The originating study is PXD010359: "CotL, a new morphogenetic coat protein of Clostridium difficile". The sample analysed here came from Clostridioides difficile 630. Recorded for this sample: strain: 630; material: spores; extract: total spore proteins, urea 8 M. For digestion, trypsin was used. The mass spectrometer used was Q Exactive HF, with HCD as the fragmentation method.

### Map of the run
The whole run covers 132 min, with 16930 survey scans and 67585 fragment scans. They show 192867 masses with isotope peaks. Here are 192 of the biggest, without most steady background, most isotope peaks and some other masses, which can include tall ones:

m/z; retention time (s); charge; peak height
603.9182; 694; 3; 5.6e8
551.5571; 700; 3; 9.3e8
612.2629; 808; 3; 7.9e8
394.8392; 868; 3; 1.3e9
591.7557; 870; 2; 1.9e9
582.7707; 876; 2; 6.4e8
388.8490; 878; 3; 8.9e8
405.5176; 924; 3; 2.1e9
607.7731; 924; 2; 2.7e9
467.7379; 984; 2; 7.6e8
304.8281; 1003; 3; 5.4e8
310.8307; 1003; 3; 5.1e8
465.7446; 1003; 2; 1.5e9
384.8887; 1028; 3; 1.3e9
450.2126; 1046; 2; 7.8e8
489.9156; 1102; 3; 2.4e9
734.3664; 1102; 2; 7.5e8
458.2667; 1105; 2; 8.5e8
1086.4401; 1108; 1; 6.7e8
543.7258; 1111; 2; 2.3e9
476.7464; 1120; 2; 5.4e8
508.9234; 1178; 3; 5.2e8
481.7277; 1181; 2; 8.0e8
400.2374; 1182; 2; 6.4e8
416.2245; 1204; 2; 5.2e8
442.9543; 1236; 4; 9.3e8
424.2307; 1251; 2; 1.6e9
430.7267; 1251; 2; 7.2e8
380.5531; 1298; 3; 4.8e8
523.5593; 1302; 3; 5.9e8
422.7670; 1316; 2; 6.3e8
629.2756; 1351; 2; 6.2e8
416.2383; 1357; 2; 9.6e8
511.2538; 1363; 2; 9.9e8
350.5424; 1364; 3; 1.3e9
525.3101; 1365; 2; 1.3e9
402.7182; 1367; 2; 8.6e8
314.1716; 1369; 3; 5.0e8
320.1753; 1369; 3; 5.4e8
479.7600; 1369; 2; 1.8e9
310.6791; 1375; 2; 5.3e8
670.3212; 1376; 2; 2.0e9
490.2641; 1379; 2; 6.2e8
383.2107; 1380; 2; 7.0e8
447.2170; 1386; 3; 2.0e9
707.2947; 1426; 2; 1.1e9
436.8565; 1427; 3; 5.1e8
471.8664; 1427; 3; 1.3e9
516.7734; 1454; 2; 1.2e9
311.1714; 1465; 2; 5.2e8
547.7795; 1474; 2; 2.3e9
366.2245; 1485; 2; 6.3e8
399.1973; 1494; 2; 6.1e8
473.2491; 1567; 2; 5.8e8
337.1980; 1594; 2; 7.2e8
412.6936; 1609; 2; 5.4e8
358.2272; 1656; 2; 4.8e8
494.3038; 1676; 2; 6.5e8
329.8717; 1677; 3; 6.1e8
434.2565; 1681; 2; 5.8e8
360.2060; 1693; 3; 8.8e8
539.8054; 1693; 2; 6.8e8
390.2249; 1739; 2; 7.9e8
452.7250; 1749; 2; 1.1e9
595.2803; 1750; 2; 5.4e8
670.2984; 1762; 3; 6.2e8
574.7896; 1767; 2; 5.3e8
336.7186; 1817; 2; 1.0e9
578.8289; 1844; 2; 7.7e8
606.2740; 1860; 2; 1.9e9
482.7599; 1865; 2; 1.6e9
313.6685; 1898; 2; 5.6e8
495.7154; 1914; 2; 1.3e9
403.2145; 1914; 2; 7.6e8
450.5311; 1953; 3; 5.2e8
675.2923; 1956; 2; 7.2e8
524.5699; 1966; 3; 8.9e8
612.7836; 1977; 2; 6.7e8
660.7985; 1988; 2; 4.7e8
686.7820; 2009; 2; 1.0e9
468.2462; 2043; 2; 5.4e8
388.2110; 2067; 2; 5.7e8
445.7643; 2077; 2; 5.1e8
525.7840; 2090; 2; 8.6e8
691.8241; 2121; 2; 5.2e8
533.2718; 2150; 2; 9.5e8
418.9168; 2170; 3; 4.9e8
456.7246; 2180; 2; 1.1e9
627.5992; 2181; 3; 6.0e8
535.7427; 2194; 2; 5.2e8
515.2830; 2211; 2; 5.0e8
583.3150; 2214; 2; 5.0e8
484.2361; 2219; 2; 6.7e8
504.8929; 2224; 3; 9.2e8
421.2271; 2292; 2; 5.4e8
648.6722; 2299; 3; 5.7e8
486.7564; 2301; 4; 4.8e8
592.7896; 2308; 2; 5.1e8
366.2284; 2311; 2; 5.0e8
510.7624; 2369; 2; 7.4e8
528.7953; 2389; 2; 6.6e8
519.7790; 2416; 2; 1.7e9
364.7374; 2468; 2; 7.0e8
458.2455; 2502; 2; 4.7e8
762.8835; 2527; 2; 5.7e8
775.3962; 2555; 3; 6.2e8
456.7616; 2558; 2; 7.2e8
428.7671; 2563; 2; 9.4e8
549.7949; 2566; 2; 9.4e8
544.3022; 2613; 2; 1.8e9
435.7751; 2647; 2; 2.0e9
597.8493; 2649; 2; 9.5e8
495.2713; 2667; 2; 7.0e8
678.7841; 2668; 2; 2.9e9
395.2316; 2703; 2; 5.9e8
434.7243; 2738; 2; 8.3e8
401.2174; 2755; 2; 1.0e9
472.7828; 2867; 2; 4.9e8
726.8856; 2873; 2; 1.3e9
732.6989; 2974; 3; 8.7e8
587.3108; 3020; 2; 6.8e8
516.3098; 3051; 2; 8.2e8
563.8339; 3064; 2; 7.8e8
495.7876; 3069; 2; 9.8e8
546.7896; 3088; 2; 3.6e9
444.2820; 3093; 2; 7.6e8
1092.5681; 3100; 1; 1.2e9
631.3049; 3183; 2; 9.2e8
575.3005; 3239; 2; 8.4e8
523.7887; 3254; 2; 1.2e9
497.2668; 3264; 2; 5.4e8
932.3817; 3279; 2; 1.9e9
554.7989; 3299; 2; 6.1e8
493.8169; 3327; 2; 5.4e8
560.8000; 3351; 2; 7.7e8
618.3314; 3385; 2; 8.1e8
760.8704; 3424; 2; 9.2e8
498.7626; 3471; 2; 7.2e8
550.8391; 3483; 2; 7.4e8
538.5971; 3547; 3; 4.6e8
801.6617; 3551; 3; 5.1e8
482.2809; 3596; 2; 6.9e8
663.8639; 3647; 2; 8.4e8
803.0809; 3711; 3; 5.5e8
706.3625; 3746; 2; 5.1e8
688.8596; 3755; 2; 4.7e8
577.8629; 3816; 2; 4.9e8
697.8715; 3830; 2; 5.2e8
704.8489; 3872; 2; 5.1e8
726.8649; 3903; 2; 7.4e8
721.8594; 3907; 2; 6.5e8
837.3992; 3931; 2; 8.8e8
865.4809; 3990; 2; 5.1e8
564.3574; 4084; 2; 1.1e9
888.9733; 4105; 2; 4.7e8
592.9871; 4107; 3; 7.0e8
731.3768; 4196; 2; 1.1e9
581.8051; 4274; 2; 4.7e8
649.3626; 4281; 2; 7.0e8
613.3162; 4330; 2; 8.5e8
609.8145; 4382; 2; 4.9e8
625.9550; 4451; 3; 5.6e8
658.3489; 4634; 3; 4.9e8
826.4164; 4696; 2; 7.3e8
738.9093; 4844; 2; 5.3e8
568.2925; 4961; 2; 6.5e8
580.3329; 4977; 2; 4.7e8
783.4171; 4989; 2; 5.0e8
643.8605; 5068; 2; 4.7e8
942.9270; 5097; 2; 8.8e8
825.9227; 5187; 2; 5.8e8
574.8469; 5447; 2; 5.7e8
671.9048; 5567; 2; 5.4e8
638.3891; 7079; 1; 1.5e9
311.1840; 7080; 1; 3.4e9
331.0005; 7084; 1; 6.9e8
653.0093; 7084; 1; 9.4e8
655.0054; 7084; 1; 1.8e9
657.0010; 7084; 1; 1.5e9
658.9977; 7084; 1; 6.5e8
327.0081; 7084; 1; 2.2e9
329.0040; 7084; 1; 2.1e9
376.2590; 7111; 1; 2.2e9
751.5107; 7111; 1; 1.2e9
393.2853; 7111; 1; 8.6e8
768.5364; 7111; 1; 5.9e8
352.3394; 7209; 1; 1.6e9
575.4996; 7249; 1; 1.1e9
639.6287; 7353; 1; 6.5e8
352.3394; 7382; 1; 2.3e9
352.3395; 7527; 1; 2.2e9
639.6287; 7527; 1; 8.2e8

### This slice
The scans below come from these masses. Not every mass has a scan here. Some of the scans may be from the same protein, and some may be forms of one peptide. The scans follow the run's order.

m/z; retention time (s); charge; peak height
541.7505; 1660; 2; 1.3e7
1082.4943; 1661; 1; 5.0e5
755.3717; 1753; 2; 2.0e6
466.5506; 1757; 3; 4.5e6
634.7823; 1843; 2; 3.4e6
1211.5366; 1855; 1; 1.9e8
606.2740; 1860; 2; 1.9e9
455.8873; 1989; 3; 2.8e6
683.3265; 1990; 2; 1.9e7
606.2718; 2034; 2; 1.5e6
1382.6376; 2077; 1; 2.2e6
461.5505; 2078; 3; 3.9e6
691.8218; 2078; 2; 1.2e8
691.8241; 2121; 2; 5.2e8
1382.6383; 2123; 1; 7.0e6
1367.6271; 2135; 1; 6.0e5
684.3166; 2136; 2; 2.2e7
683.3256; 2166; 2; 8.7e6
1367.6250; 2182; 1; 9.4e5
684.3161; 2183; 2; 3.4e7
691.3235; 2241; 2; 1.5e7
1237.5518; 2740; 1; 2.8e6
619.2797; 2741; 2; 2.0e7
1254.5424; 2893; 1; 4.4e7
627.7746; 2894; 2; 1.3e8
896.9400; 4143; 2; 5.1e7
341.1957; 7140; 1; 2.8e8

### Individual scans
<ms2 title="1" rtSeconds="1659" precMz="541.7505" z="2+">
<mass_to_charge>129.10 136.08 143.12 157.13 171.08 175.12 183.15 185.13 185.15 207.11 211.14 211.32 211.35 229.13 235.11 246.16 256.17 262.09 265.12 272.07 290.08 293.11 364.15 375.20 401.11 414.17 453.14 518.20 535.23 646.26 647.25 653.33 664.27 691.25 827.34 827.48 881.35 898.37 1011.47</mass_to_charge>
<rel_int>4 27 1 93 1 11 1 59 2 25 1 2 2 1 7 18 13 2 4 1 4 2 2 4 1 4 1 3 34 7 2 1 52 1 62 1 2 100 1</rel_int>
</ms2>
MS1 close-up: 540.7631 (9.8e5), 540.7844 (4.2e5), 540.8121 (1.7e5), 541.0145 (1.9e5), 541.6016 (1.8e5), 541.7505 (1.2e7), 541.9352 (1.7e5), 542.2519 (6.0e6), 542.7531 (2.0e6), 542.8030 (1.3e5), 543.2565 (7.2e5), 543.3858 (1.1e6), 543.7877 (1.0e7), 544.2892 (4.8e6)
Marked peaks:
136.08,immonium Y
157.13,a2
175.12,y1
185.13,b2
207.11,internal AY-28
229.13,y2-17
235.11,internal AY
246.16,y2
256.17,b3
262.09,internal EC[Carbamidomethyl]-28
265.12,internal YE-28
272.07,internal EC[Carbamidomethyl]-18
290.08,internal EC[Carbamidomethyl]
293.11,internal YE
364.15,internal AYE
375.20,y3
414.17,y6^2
518.20,y4-17
535.23,y4
646.26,y5-18
647.25,y5-17
664.27,y5
827.34,y6
881.35,y7-17
898.37,y7
Best candidate: ALAYEC[Carbamidomethyl]EAR
Reliability: high

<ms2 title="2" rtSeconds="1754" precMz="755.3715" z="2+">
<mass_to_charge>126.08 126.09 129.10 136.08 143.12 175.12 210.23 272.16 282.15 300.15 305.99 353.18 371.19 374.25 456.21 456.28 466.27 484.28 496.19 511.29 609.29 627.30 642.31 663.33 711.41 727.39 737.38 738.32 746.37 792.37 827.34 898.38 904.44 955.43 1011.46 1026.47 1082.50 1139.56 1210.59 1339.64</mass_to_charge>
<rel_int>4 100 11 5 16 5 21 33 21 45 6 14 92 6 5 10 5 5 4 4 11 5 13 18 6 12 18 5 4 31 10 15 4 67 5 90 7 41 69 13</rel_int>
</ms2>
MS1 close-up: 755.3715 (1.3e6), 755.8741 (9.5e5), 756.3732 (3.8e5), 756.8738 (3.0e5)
Marked peaks:
129.10,y1-18
136.08,immonium Y
143.12,a1
272.16,a2
282.15,b2-18
300.15,b2
353.18,b3-18
371.19,b3
374.25,y3
456.28,a4
466.27,b4-18
484.28,b4
663.33,y5
746.37,precursor-18^2
792.37,y6
955.43,y7
1026.47,y8
1139.56,y9
1210.59,y10
1339.64,y11
Best candidate: [Acetyl]-KEALAYEC[Carbamidomethyl]EARK
Reliability: medium
Other contenders: K[Acetyl]EALAYEC[Carbamidomethyl]EARK (very low)
These differ only in where the modification sits.

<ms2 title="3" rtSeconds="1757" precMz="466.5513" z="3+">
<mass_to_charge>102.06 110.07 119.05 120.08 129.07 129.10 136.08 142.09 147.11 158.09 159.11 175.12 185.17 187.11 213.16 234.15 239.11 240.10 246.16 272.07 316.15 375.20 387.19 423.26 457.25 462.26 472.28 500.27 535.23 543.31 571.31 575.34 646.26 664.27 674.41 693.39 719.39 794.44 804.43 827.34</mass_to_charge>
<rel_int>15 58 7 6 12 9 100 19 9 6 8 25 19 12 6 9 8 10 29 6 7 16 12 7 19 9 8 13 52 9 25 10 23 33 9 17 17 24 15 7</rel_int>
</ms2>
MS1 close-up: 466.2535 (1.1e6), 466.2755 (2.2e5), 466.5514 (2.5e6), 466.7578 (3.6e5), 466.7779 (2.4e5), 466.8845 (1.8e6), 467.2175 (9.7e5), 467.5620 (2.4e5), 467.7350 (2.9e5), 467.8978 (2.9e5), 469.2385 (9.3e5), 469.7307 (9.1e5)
Relative to scan 1, this peptide measures about 315.15 Da heavier. Shared peaks include scan 1's y1, y2, y3, y4, y5 and y6. Moved by the same mass: that scan's b2 to 500.27 (b4 here), b3 to 571.31 (b5 here).
Marked peaks:
102.06,immonium E
136.08,immonium Y
158.09,y1-17
159.11,a1
175.12,y1
246.16,y2
316.15,b2
375.20,y3
387.19,b3
472.28,a4
500.27,b4
535.23,y4
543.31,a5
571.31,b5
646.26,y5-18
664.27,y5
827.34,y6
Best candidate: K[Carboxymethyl]EALAYEC[Carbamidomethyl]EAR
Reliability: medium

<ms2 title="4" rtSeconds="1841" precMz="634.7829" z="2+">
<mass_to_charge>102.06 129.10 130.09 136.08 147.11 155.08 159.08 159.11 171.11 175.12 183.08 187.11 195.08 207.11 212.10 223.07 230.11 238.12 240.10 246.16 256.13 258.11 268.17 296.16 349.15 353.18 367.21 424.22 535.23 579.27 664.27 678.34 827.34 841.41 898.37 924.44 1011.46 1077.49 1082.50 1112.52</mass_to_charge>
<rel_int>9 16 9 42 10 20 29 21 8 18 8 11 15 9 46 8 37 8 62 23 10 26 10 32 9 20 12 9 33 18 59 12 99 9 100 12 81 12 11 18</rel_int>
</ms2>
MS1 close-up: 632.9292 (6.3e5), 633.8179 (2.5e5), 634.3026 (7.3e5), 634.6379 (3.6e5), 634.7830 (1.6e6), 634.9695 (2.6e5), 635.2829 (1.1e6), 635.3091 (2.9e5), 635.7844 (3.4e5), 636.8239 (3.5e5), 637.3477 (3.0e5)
Compared with scan 1, this peptide measures about 186.06 Da heavier. Shared peaks include scan 1's y1, y2, y4, y5, y6 and y7.
Marked peaks:
102.06,immonium E
136.08,immonium Y
159.08,a1
175.12,y1
230.11,a2
240.10,b2-18
246.16,y2
258.11,b2
353.18,b3-18
424.22,b4-18
535.23,y4
664.27,y5
827.34,y6
898.37,y7
1011.46,y8
1082.50,y9
Best candidate: E[Carbamidomethyl]ALAYEC[Carbamidomethyl]EAR
Reliability: medium
Other contenders: [Carbamidomethyl]-EALAYEC[Carbamidomethyl]EAR (very low)
These differ only in where the modification sits.

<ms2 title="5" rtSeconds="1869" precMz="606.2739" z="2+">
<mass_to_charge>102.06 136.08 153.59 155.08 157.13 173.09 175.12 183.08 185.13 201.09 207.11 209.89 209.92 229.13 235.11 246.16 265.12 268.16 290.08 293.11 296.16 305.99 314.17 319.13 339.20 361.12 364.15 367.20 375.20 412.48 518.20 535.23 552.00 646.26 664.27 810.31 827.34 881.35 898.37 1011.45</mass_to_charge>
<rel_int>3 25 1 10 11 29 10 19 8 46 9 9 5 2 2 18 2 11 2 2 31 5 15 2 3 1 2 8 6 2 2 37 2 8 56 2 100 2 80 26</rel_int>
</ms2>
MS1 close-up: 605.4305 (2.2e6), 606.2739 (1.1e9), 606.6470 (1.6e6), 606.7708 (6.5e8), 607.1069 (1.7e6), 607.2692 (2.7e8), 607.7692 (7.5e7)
Against scan 1, the neutral mass is about 129.05 Da heavier. Shared peaks include scan 1's y1, y2, y3, y4, y5, y6 and y7. Moved by the same mass: scan 1's b2 to 314.17 (b3 here).
Marked peaks:
102.06,a1
136.08,immonium Y
157.13,internal AL-28
173.09,a2
175.12,y1
183.08,b2-18
185.13,internal AL
201.09,b2
207.11,internal AY-28
229.13,y2-17
235.11,internal AY
246.16,y2
265.12,internal YE-28
290.08,internal EC[Carbamidomethyl]
293.11,internal YE
296.16,b3-18
314.17,b3
361.12,internal C[Carbamidomethyl]EA
364.15,internal AYE
367.20,b4-18
375.20,y3
518.20,y4-17
535.23,y4
646.26,y5-18
664.27,y5
810.31,y6-17
827.34,y6
881.35,y7-17
898.37,y7
1011.45,y8
Best candidate: EALAYEC[Carbamidomethyl]EAR
Reliability: high

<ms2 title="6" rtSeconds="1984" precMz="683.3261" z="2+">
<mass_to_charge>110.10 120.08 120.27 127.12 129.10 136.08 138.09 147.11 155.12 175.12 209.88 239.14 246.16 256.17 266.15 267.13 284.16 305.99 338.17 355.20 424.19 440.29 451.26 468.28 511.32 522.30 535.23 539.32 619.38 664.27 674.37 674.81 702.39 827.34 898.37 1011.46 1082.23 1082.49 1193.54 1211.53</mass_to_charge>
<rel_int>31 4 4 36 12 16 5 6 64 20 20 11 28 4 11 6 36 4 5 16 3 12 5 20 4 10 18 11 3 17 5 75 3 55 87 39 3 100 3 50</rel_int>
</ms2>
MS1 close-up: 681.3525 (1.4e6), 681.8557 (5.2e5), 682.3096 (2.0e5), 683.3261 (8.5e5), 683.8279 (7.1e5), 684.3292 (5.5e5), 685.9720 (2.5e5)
Against scan 5, the neutral mass is about 154.10 Da heavier. Recurring here: scan 5's y1, y2, y4, y5, y6, y7 and y8. Shifted by that mass: scan 5's b2 to 355.20 (b3 here), b3 to 468.28 (b4 here).
Marked peaks:
127.12,a1
136.08,immonium Y
155.12,b1
175.12,y1
246.16,y2
256.17,a2
266.15,b2-18
267.13,b2-17
284.16,b2
338.17,b3-17
355.20,b3
440.29,a4
468.28,b4
511.32,a5
522.30,b5-17
535.23,y4
539.32,b5
664.27,y5
674.81,precursor-17^2
702.39,b6
827.34,y6
898.37,y7
1011.46,y8
1082.49,y9
1211.53,y10
Best candidate: [Delta:H(2)C(2)]-KEALAYEC[Carbamidomethyl]EAR
Reliability: fairly high

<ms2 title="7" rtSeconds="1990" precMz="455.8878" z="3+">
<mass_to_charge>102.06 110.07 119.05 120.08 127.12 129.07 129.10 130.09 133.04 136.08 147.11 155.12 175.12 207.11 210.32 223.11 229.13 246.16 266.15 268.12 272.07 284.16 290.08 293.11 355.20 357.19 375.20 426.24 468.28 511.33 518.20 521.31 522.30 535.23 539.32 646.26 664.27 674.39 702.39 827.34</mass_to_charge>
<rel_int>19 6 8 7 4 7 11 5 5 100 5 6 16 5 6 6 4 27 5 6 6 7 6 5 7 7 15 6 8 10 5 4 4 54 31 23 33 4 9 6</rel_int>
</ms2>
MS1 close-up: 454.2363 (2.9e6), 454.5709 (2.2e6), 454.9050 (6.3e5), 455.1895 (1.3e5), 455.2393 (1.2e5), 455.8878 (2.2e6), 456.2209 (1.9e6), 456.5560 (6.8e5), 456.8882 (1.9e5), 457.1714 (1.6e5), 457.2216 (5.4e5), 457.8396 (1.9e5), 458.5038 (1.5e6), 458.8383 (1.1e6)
Same neutral mass as scan 6, in a different charge state and at about the same time. The peaks in common include that scan's b4, b5, b6, y1, y2, y4, y5 and y6.
Marked peaks:
102.06,immonium E
127.12,a1
133.04,immonium C(cam)
136.08,immonium Y
155.12,b1
175.12,y1
229.13,y2-17
246.16,y2
266.15,b2-18
268.12,y4^2
272.07,internal EC[Carbamidomethyl]-18
284.16,b2
290.08,internal EC[Carbamidomethyl]
293.11,internal YE
355.20,b3
357.19,y3-18
375.20,y3
468.28,b4
511.33,a5
518.20,y4-17
521.31,b5-18
522.30,b5-17
535.23,y4
539.32,b5
646.26,y5-18
664.27,y5
674.39,a6
702.39,b6
827.34,y6
Best candidate: [Delta:H(2)C(2)]-KEALAYEC[Carbamidomethyl]EAR
Reliability: fairly high

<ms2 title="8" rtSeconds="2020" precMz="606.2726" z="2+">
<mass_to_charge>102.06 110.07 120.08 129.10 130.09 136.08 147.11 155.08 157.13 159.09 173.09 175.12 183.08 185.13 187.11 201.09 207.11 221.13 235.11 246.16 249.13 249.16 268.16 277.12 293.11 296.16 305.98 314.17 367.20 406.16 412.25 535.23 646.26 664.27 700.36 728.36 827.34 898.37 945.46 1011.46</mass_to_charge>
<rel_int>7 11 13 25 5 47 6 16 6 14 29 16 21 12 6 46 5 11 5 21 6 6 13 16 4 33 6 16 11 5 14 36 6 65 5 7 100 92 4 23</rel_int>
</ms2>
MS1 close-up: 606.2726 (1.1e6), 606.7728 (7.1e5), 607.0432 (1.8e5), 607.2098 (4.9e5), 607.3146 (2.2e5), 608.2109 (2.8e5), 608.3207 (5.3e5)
The same precursor as scan 5, but 3 min later. The peaks in common include scan 5's b3, y1, y2, y4, y5, y6, y7 and y8.
Marked peaks:
102.06,a1
136.08,immonium Y
157.13,internal AL-28
173.09,a2
175.12,y1
183.08,b2-18
185.13,internal AL
201.09,b2
246.16,y2
296.16,b3-18
314.17,b3
367.20,b4-18
535.23,y4
646.26,y5-18
664.27,y5
827.34,y6
898.37,y7
1011.46,y8
Best candidate: EALAYEC[Carbamidomethyl]EAR
Reliability: high

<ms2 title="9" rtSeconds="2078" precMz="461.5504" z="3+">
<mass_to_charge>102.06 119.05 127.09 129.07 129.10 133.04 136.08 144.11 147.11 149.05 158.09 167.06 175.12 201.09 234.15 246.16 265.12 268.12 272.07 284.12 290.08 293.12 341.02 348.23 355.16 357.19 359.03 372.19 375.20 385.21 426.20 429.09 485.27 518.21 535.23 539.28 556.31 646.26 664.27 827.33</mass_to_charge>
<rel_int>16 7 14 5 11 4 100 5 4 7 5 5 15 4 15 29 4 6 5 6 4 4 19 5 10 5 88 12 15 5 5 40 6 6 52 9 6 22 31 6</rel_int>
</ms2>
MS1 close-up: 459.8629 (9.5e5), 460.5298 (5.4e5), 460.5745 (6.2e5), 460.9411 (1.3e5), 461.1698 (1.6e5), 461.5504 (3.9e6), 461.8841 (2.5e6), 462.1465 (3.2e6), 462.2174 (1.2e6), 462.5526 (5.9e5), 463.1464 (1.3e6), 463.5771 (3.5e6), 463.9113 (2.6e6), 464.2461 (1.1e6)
Relative to scan 7, this peptide measures about 16.99 Da heavier. Recurring here: scan 7's y1, y2, y3, y4, y4^2, y5 and y6. Shifted by that mass: that scan's b3 to 372.19, b4 to 485.27, b5 to 556.31.
Marked peaks:
102.06,immonium E
133.04,immonium C(cam)
136.08,immonium Y
144.11,a1
158.09,y1-17
175.12,y1
201.09,internal EA
246.16,y2
265.12,internal YE-28
268.12,y4^2
272.07,internal EC[Carbamidomethyl]-18
284.12,b2-17
290.08,internal EC[Carbamidomethyl]
293.12,internal YE
355.16,b3-17
357.19,y3-18
372.19,b3
375.20,y3
385.21,internal EALA
485.27,b4
518.21,y4-17
535.23,y4
539.28,b5-17
556.31,b5
646.26,y5-18
664.27,y5
827.33,y6
Best candidate: [Carbamyl]-KEALAYEC[Carbamidomethyl]EAR
Reliability: fairly high

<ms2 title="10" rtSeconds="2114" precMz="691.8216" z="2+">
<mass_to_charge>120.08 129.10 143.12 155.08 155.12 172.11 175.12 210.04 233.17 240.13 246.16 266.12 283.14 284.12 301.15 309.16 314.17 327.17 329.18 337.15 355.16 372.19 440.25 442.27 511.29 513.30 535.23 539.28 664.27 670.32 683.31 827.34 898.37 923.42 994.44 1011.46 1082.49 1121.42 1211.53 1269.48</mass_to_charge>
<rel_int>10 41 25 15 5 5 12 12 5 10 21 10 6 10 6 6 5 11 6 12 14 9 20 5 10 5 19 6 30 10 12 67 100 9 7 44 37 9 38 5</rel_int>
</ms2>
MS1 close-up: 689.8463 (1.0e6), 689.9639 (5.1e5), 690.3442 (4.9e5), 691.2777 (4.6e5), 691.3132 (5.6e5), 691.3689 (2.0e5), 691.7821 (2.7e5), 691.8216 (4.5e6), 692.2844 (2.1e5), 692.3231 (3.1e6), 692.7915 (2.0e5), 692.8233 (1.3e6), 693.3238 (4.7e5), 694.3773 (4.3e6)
The same neutral mass as scan 9, in a different charge state. Shared peaks include scan 9's b3, y1, y2, y4, y5 and y6.
Marked peaks:
172.11,b1
175.12,y1
246.16,y2
283.14,b2-18
284.12,b2-17
301.15,b2
314.17,internal EAL
355.16,b3-17
372.19,b3
535.23,y4
539.28,b5-17
664.27,y5
683.31,precursor-17^2
827.34,y6
898.37,y7
1011.46,y8
1082.49,y9
1211.53,y10
Best candidate: [Carbamyl]-KEALAYEC[Carbamidomethyl]EAR
Reliability: fairly high

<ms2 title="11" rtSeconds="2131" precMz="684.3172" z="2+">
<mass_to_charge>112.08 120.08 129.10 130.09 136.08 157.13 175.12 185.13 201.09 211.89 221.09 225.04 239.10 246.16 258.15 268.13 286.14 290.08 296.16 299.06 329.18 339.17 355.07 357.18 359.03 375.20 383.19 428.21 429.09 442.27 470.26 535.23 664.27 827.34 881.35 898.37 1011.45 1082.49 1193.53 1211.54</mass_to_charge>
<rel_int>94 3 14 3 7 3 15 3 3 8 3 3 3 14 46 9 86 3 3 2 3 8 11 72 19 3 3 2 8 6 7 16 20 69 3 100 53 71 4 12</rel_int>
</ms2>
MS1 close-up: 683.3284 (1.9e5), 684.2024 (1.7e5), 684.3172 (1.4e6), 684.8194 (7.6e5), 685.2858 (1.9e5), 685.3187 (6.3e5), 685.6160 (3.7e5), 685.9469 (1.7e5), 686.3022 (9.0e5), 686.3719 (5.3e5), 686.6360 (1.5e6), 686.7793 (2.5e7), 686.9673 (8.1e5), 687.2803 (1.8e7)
Compared with scan 7, this peptide measures about 1.98 Da heavier. Recurring here: that scan's y1, y2, y3, y4, y5 and y6. Shifted by that mass: scan 7's b2 to 286.14, b3 to 357.18, b4 to 470.26.
Marked peaks:
129.10,a1
136.08,immonium Y
157.13,internal AL-28
175.12,y1
185.13,internal AL
201.09,internal EA
246.16,y2
258.15,a2
268.13,b2-18
286.14,b2
290.08,internal EC[Carbamidomethyl]
329.18,a3
339.17,b3-18
357.18,b3
375.20,y3
442.27,a4
470.26,b4
535.23,y4
664.27,y5
827.34,y6
881.35,y7-17
898.37,y7
1011.45,y8
1082.49,y9
1193.53,b10
1211.54,y10
Best candidate: [Formyl]-KEALAYEC[Carbamidomethyl]EAR
Reliability: fairly high
Other contenders: K[Formyl]EALAYEC[Carbamidomethyl]EAR (very low)
These differ only in where the modification sits.

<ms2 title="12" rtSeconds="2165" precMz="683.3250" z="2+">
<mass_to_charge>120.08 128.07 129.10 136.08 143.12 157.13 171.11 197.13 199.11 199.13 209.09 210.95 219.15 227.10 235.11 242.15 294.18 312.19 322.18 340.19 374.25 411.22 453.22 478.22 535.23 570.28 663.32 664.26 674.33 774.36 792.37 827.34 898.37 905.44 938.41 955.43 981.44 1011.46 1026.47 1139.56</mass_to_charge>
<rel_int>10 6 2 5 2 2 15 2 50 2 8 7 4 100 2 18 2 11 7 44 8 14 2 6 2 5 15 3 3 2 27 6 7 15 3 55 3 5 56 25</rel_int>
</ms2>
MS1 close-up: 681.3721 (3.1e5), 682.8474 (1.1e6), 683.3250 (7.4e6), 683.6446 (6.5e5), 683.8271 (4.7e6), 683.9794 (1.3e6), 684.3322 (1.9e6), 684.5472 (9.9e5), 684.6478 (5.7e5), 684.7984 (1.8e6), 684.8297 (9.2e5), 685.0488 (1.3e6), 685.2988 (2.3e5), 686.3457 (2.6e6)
Marked peaks:
128.07,a1
129.10,y1-18
136.08,immonium Y
199.11,a2
209.09,b2-18
227.10,b2
235.11,internal AY
312.19,a3
322.18,b3-18
340.19,b3
374.25,y3
411.22,b4
478.22,y7^2
570.28,y9^2
663.32,y5
674.33,precursor-18^2
774.36,y6-18
792.37,y6
938.41,y7-17
955.43,y7
1026.47,y8
1139.56,y9
Best candidate: [Delta:H(2)C(2)]-EALAYEC[Carbamidomethyl]EARK
Reliability: fairly high

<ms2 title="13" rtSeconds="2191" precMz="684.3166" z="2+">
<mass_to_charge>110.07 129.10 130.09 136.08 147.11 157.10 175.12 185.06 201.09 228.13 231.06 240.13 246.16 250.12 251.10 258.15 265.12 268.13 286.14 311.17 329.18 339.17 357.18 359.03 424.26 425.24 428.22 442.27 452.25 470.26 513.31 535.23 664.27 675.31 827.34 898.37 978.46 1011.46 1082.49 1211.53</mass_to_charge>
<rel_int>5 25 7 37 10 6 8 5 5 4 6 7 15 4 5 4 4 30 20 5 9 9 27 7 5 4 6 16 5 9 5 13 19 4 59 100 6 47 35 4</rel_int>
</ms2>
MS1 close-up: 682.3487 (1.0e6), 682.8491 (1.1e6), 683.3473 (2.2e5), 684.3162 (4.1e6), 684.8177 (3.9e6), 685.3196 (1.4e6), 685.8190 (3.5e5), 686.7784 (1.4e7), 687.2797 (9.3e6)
The same precursor as scan 11. The peaks in common include scan 11's y2, y4, y5, y6, y7, y8, y9 and y10.
Marked peaks:
129.10,a1
136.08,immonium Y
157.10,b1
175.12,y1
201.09,internal EA
246.16,y2
258.15,a2
268.13,b2-18
286.14,b2
329.18,a3
339.17,b3-18
357.18,b3
442.27,a4
452.25,b4-18
470.26,b4
535.23,y4
664.27,y5
675.31,precursor-18^2
827.34,y6
898.37,y7
1011.46,y8
1082.49,y9
1211.53,y10
Best candidate: [Formyl]-KEALAYEC[Carbamidomethyl]EAR
Reliability: fairly high

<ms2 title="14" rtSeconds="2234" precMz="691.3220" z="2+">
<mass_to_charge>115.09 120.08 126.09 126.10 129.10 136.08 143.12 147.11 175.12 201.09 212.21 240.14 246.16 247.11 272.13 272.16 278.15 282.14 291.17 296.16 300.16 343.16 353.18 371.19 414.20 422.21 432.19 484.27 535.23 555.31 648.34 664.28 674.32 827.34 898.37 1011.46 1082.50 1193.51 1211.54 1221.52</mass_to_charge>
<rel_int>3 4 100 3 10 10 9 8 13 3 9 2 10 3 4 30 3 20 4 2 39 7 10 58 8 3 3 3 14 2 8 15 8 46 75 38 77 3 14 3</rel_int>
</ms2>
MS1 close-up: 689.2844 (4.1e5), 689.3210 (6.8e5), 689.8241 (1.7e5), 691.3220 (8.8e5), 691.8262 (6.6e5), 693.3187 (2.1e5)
Relative to scan 10, the neutral mass is about 1.00 Da lighter. The peaks in common include that scan's y2, y4, y5, y6, y7, y8, y9 and y10. Moved by the same mass: that scan's b2 to 300.16, b3 to 371.19.
Marked peaks:
126.09,immonium K(ac)-17
136.08,immonium Y
143.12,a1
175.12,y1
201.09,internal EA
246.16,y2
272.16,a2
282.14,b2-18
300.16,b2
353.18,b3-18
371.19,b3
484.27,b4
535.23,y4
555.31,b5
664.28,y5
827.34,y6
898.37,y7
1011.46,y8
1082.50,y9
1211.54,y10
Best candidate: K[Acetyl]EALAYEC[Carbamidomethyl]EAR
Reliability: medium
Other contenders: [Acetyl]-KEALAYEC[Carbamidomethyl]EAR (very low)
These differ only in where the modification sits.

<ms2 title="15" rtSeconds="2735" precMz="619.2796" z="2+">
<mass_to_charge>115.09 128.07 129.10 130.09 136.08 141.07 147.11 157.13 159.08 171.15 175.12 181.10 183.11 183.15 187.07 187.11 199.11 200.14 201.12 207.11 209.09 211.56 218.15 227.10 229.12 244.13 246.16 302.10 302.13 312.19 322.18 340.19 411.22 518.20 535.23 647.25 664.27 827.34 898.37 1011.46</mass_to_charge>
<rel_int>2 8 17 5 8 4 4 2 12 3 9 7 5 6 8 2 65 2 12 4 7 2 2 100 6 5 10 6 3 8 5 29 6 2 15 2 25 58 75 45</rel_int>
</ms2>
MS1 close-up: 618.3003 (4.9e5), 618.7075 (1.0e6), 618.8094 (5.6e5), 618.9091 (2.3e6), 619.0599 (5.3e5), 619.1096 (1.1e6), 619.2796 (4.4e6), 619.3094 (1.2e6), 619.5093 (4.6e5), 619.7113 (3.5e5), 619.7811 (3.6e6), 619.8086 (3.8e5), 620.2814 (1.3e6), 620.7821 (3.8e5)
Compared with scan 5, this peptide measures about 26.01 Da heavier. Recurring here: scan 5's y1, y2, y4, y5, y6, y7 and y8. Shifted by that mass: that scan's b2 to 227.10, b3 to 340.19.
Marked peaks:
128.07,a1
136.08,immonium Y
175.12,y1
199.11,a2
209.09,b2-18
227.10,b2
246.16,y2
312.19,a3
322.18,b3-18
340.19,b3
411.22,b4
518.20,y4-17
535.23,y4
647.25,y5-17
664.27,y5
827.34,y6
898.37,y7
1011.46,y8
Best candidate: [Delta:H(2)C(2)]-EALAYEC[Carbamidomethyl]EAR
Reliability: fairly high

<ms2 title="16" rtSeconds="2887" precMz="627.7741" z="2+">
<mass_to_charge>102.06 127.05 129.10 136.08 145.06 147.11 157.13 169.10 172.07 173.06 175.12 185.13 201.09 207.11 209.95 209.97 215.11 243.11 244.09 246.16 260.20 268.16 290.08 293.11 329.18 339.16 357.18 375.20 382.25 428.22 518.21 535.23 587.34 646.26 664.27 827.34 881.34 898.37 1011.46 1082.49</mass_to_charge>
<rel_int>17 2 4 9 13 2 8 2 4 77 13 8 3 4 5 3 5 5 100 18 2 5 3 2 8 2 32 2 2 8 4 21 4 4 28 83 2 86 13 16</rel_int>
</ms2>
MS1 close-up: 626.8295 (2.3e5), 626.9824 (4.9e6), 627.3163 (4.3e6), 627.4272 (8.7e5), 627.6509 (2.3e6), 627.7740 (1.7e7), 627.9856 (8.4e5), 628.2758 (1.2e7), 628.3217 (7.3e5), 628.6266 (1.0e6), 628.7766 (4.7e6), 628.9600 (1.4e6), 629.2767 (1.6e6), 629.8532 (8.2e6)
Compared with scan 5, this peptide measures about 43.00 Da heavier. Recurring here: scan 5's y1, y2, y3, y4, y5, y6, y7 and y8. Shifted by that mass: scan 5's b2 to 244.09, b3 to 357.18.
Marked peaks:
102.06,immonium E
136.08,immonium Y
145.06,a1
157.13,internal AL-28
173.06,b1
175.12,y1
185.13,internal AL
201.09,internal EA
244.09,b2
246.16,y2
290.08,internal EC[Carbamidomethyl]
293.11,internal YE
329.18,a3
339.16,b3-18
357.18,b3
375.20,y3
428.22,b4
518.21,y4-17
535.23,y4
646.26,y5-18
664.27,y5
827.34,y6
881.34,y7-17
898.37,y7
1011.46,y8
1082.49,y9
Best candidate: [Carbamyl]-EALAYEC[Carbamidomethyl]EAR
Reliability: fairly high

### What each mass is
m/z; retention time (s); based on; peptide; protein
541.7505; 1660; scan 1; ALAYEC[Carbamidomethyl]EAR; Uncharacterized protein (Q186D6)
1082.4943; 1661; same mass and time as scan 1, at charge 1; ALAYEC[Carbamidomethyl]EAR; Uncharacterized protein (Q186D6)
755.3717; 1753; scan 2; [Acetyl]-KEALAYEC[Carbamidomethyl]EARK (site uncertain); Uncharacterized protein (Q186D6)
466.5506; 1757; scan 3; K[Carboxymethyl]EALAYEC[Carbamidomethyl]EAR (uncertain); Uncharacterized protein (Q186D6), if the peptide is right
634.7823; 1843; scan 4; E[Carbamidomethyl]ALAYEC[Carbamidomethyl]EAR (uncertain); Uncharacterized protein (Q186D6), if the peptide is right
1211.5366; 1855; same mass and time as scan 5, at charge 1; EALAYEC[Carbamidomethyl]EAR; Uncharacterized protein (Q186D6)
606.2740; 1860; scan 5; EALAYEC[Carbamidomethyl]EAR; Uncharacterized protein (Q186D6)
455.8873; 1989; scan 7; [Delta:H(2)C(2)]-KEALAYEC[Carbamidomethyl]EAR; Uncharacterized protein (Q186D6)
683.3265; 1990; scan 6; [Delta:H(2)C(2)]-KEALAYEC[Carbamidomethyl]EAR; Uncharacterized protein (Q186D6)
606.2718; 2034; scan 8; EALAYEC[Carbamidomethyl]EAR; Uncharacterized protein (Q186D6)
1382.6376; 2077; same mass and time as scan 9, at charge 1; [Carbamyl]-KEALAYEC[Carbamidomethyl]EAR; Uncharacterized protein (Q186D6)
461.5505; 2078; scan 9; [Carbamyl]-KEALAYEC[Carbamidomethyl]EAR; Uncharacterized protein (Q186D6)
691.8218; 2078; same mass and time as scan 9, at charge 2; [Carbamyl]-KEALAYEC[Carbamidomethyl]EAR; Uncharacterized protein (Q186D6)
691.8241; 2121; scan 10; [Carbamyl]-KEALAYEC[Carbamidomethyl]EAR; Uncharacterized protein (Q186D6)
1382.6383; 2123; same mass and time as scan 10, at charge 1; [Carbamyl]-KEALAYEC[Carbamidomethyl]EAR; Uncharacterized protein (Q186D6)
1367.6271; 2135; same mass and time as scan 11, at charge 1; [Formyl]-KEALAYEC[Carbamidomethyl]EAR (site uncertain); Uncharacterized protein (Q186D6)
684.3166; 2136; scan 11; [Formyl]-KEALAYEC[Carbamidomethyl]EAR (site uncertain); Uncharacterized protein (Q186D6)
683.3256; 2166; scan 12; [Delta:H(2)C(2)]-EALAYEC[Carbamidomethyl]EARK; Uncharacterized protein (Q186D6)
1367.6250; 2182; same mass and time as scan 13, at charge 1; [Formyl]-KEALAYEC[Carbamidomethyl]EAR; Uncharacterized protein (Q186D6)
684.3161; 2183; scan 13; [Formyl]-KEALAYEC[Carbamidomethyl]EAR; Uncharacterized protein (Q186D6)
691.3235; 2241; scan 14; K[Acetyl]EALAYEC[Carbamidomethyl]EAR (site uncertain); Uncharacterized protein (Q186D6)
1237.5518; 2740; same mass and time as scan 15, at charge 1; [Delta:H(2)C(2)]-EALAYEC[Carbamidomethyl]EAR; Uncharacterized protein (Q186D6)
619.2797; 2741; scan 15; [Delta:H(2)C(2)]-EALAYEC[Carbamidomethyl]EAR; Uncharacterized protein (Q186D6)
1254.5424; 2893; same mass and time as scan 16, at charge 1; [Carbamyl]-EALAYEC[Carbamidomethyl]EAR; Uncharacterized protein (Q186D6)
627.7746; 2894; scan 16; [Carbamyl]-EALAYEC[Carbamidomethyl]EAR; Uncharacterized protein (Q186D6)
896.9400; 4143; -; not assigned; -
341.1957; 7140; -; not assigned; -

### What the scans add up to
- Scans 1, 2, 5, 6, 7, 8, 9, 10, 11, 12, 13, 14, 15 and 16: 5 peptides of Uncharacterized protein (CD630_15810, Q186D6). These scans cover residues 84-95 of its 160 residues. Scans 3 and 4 may belong here too.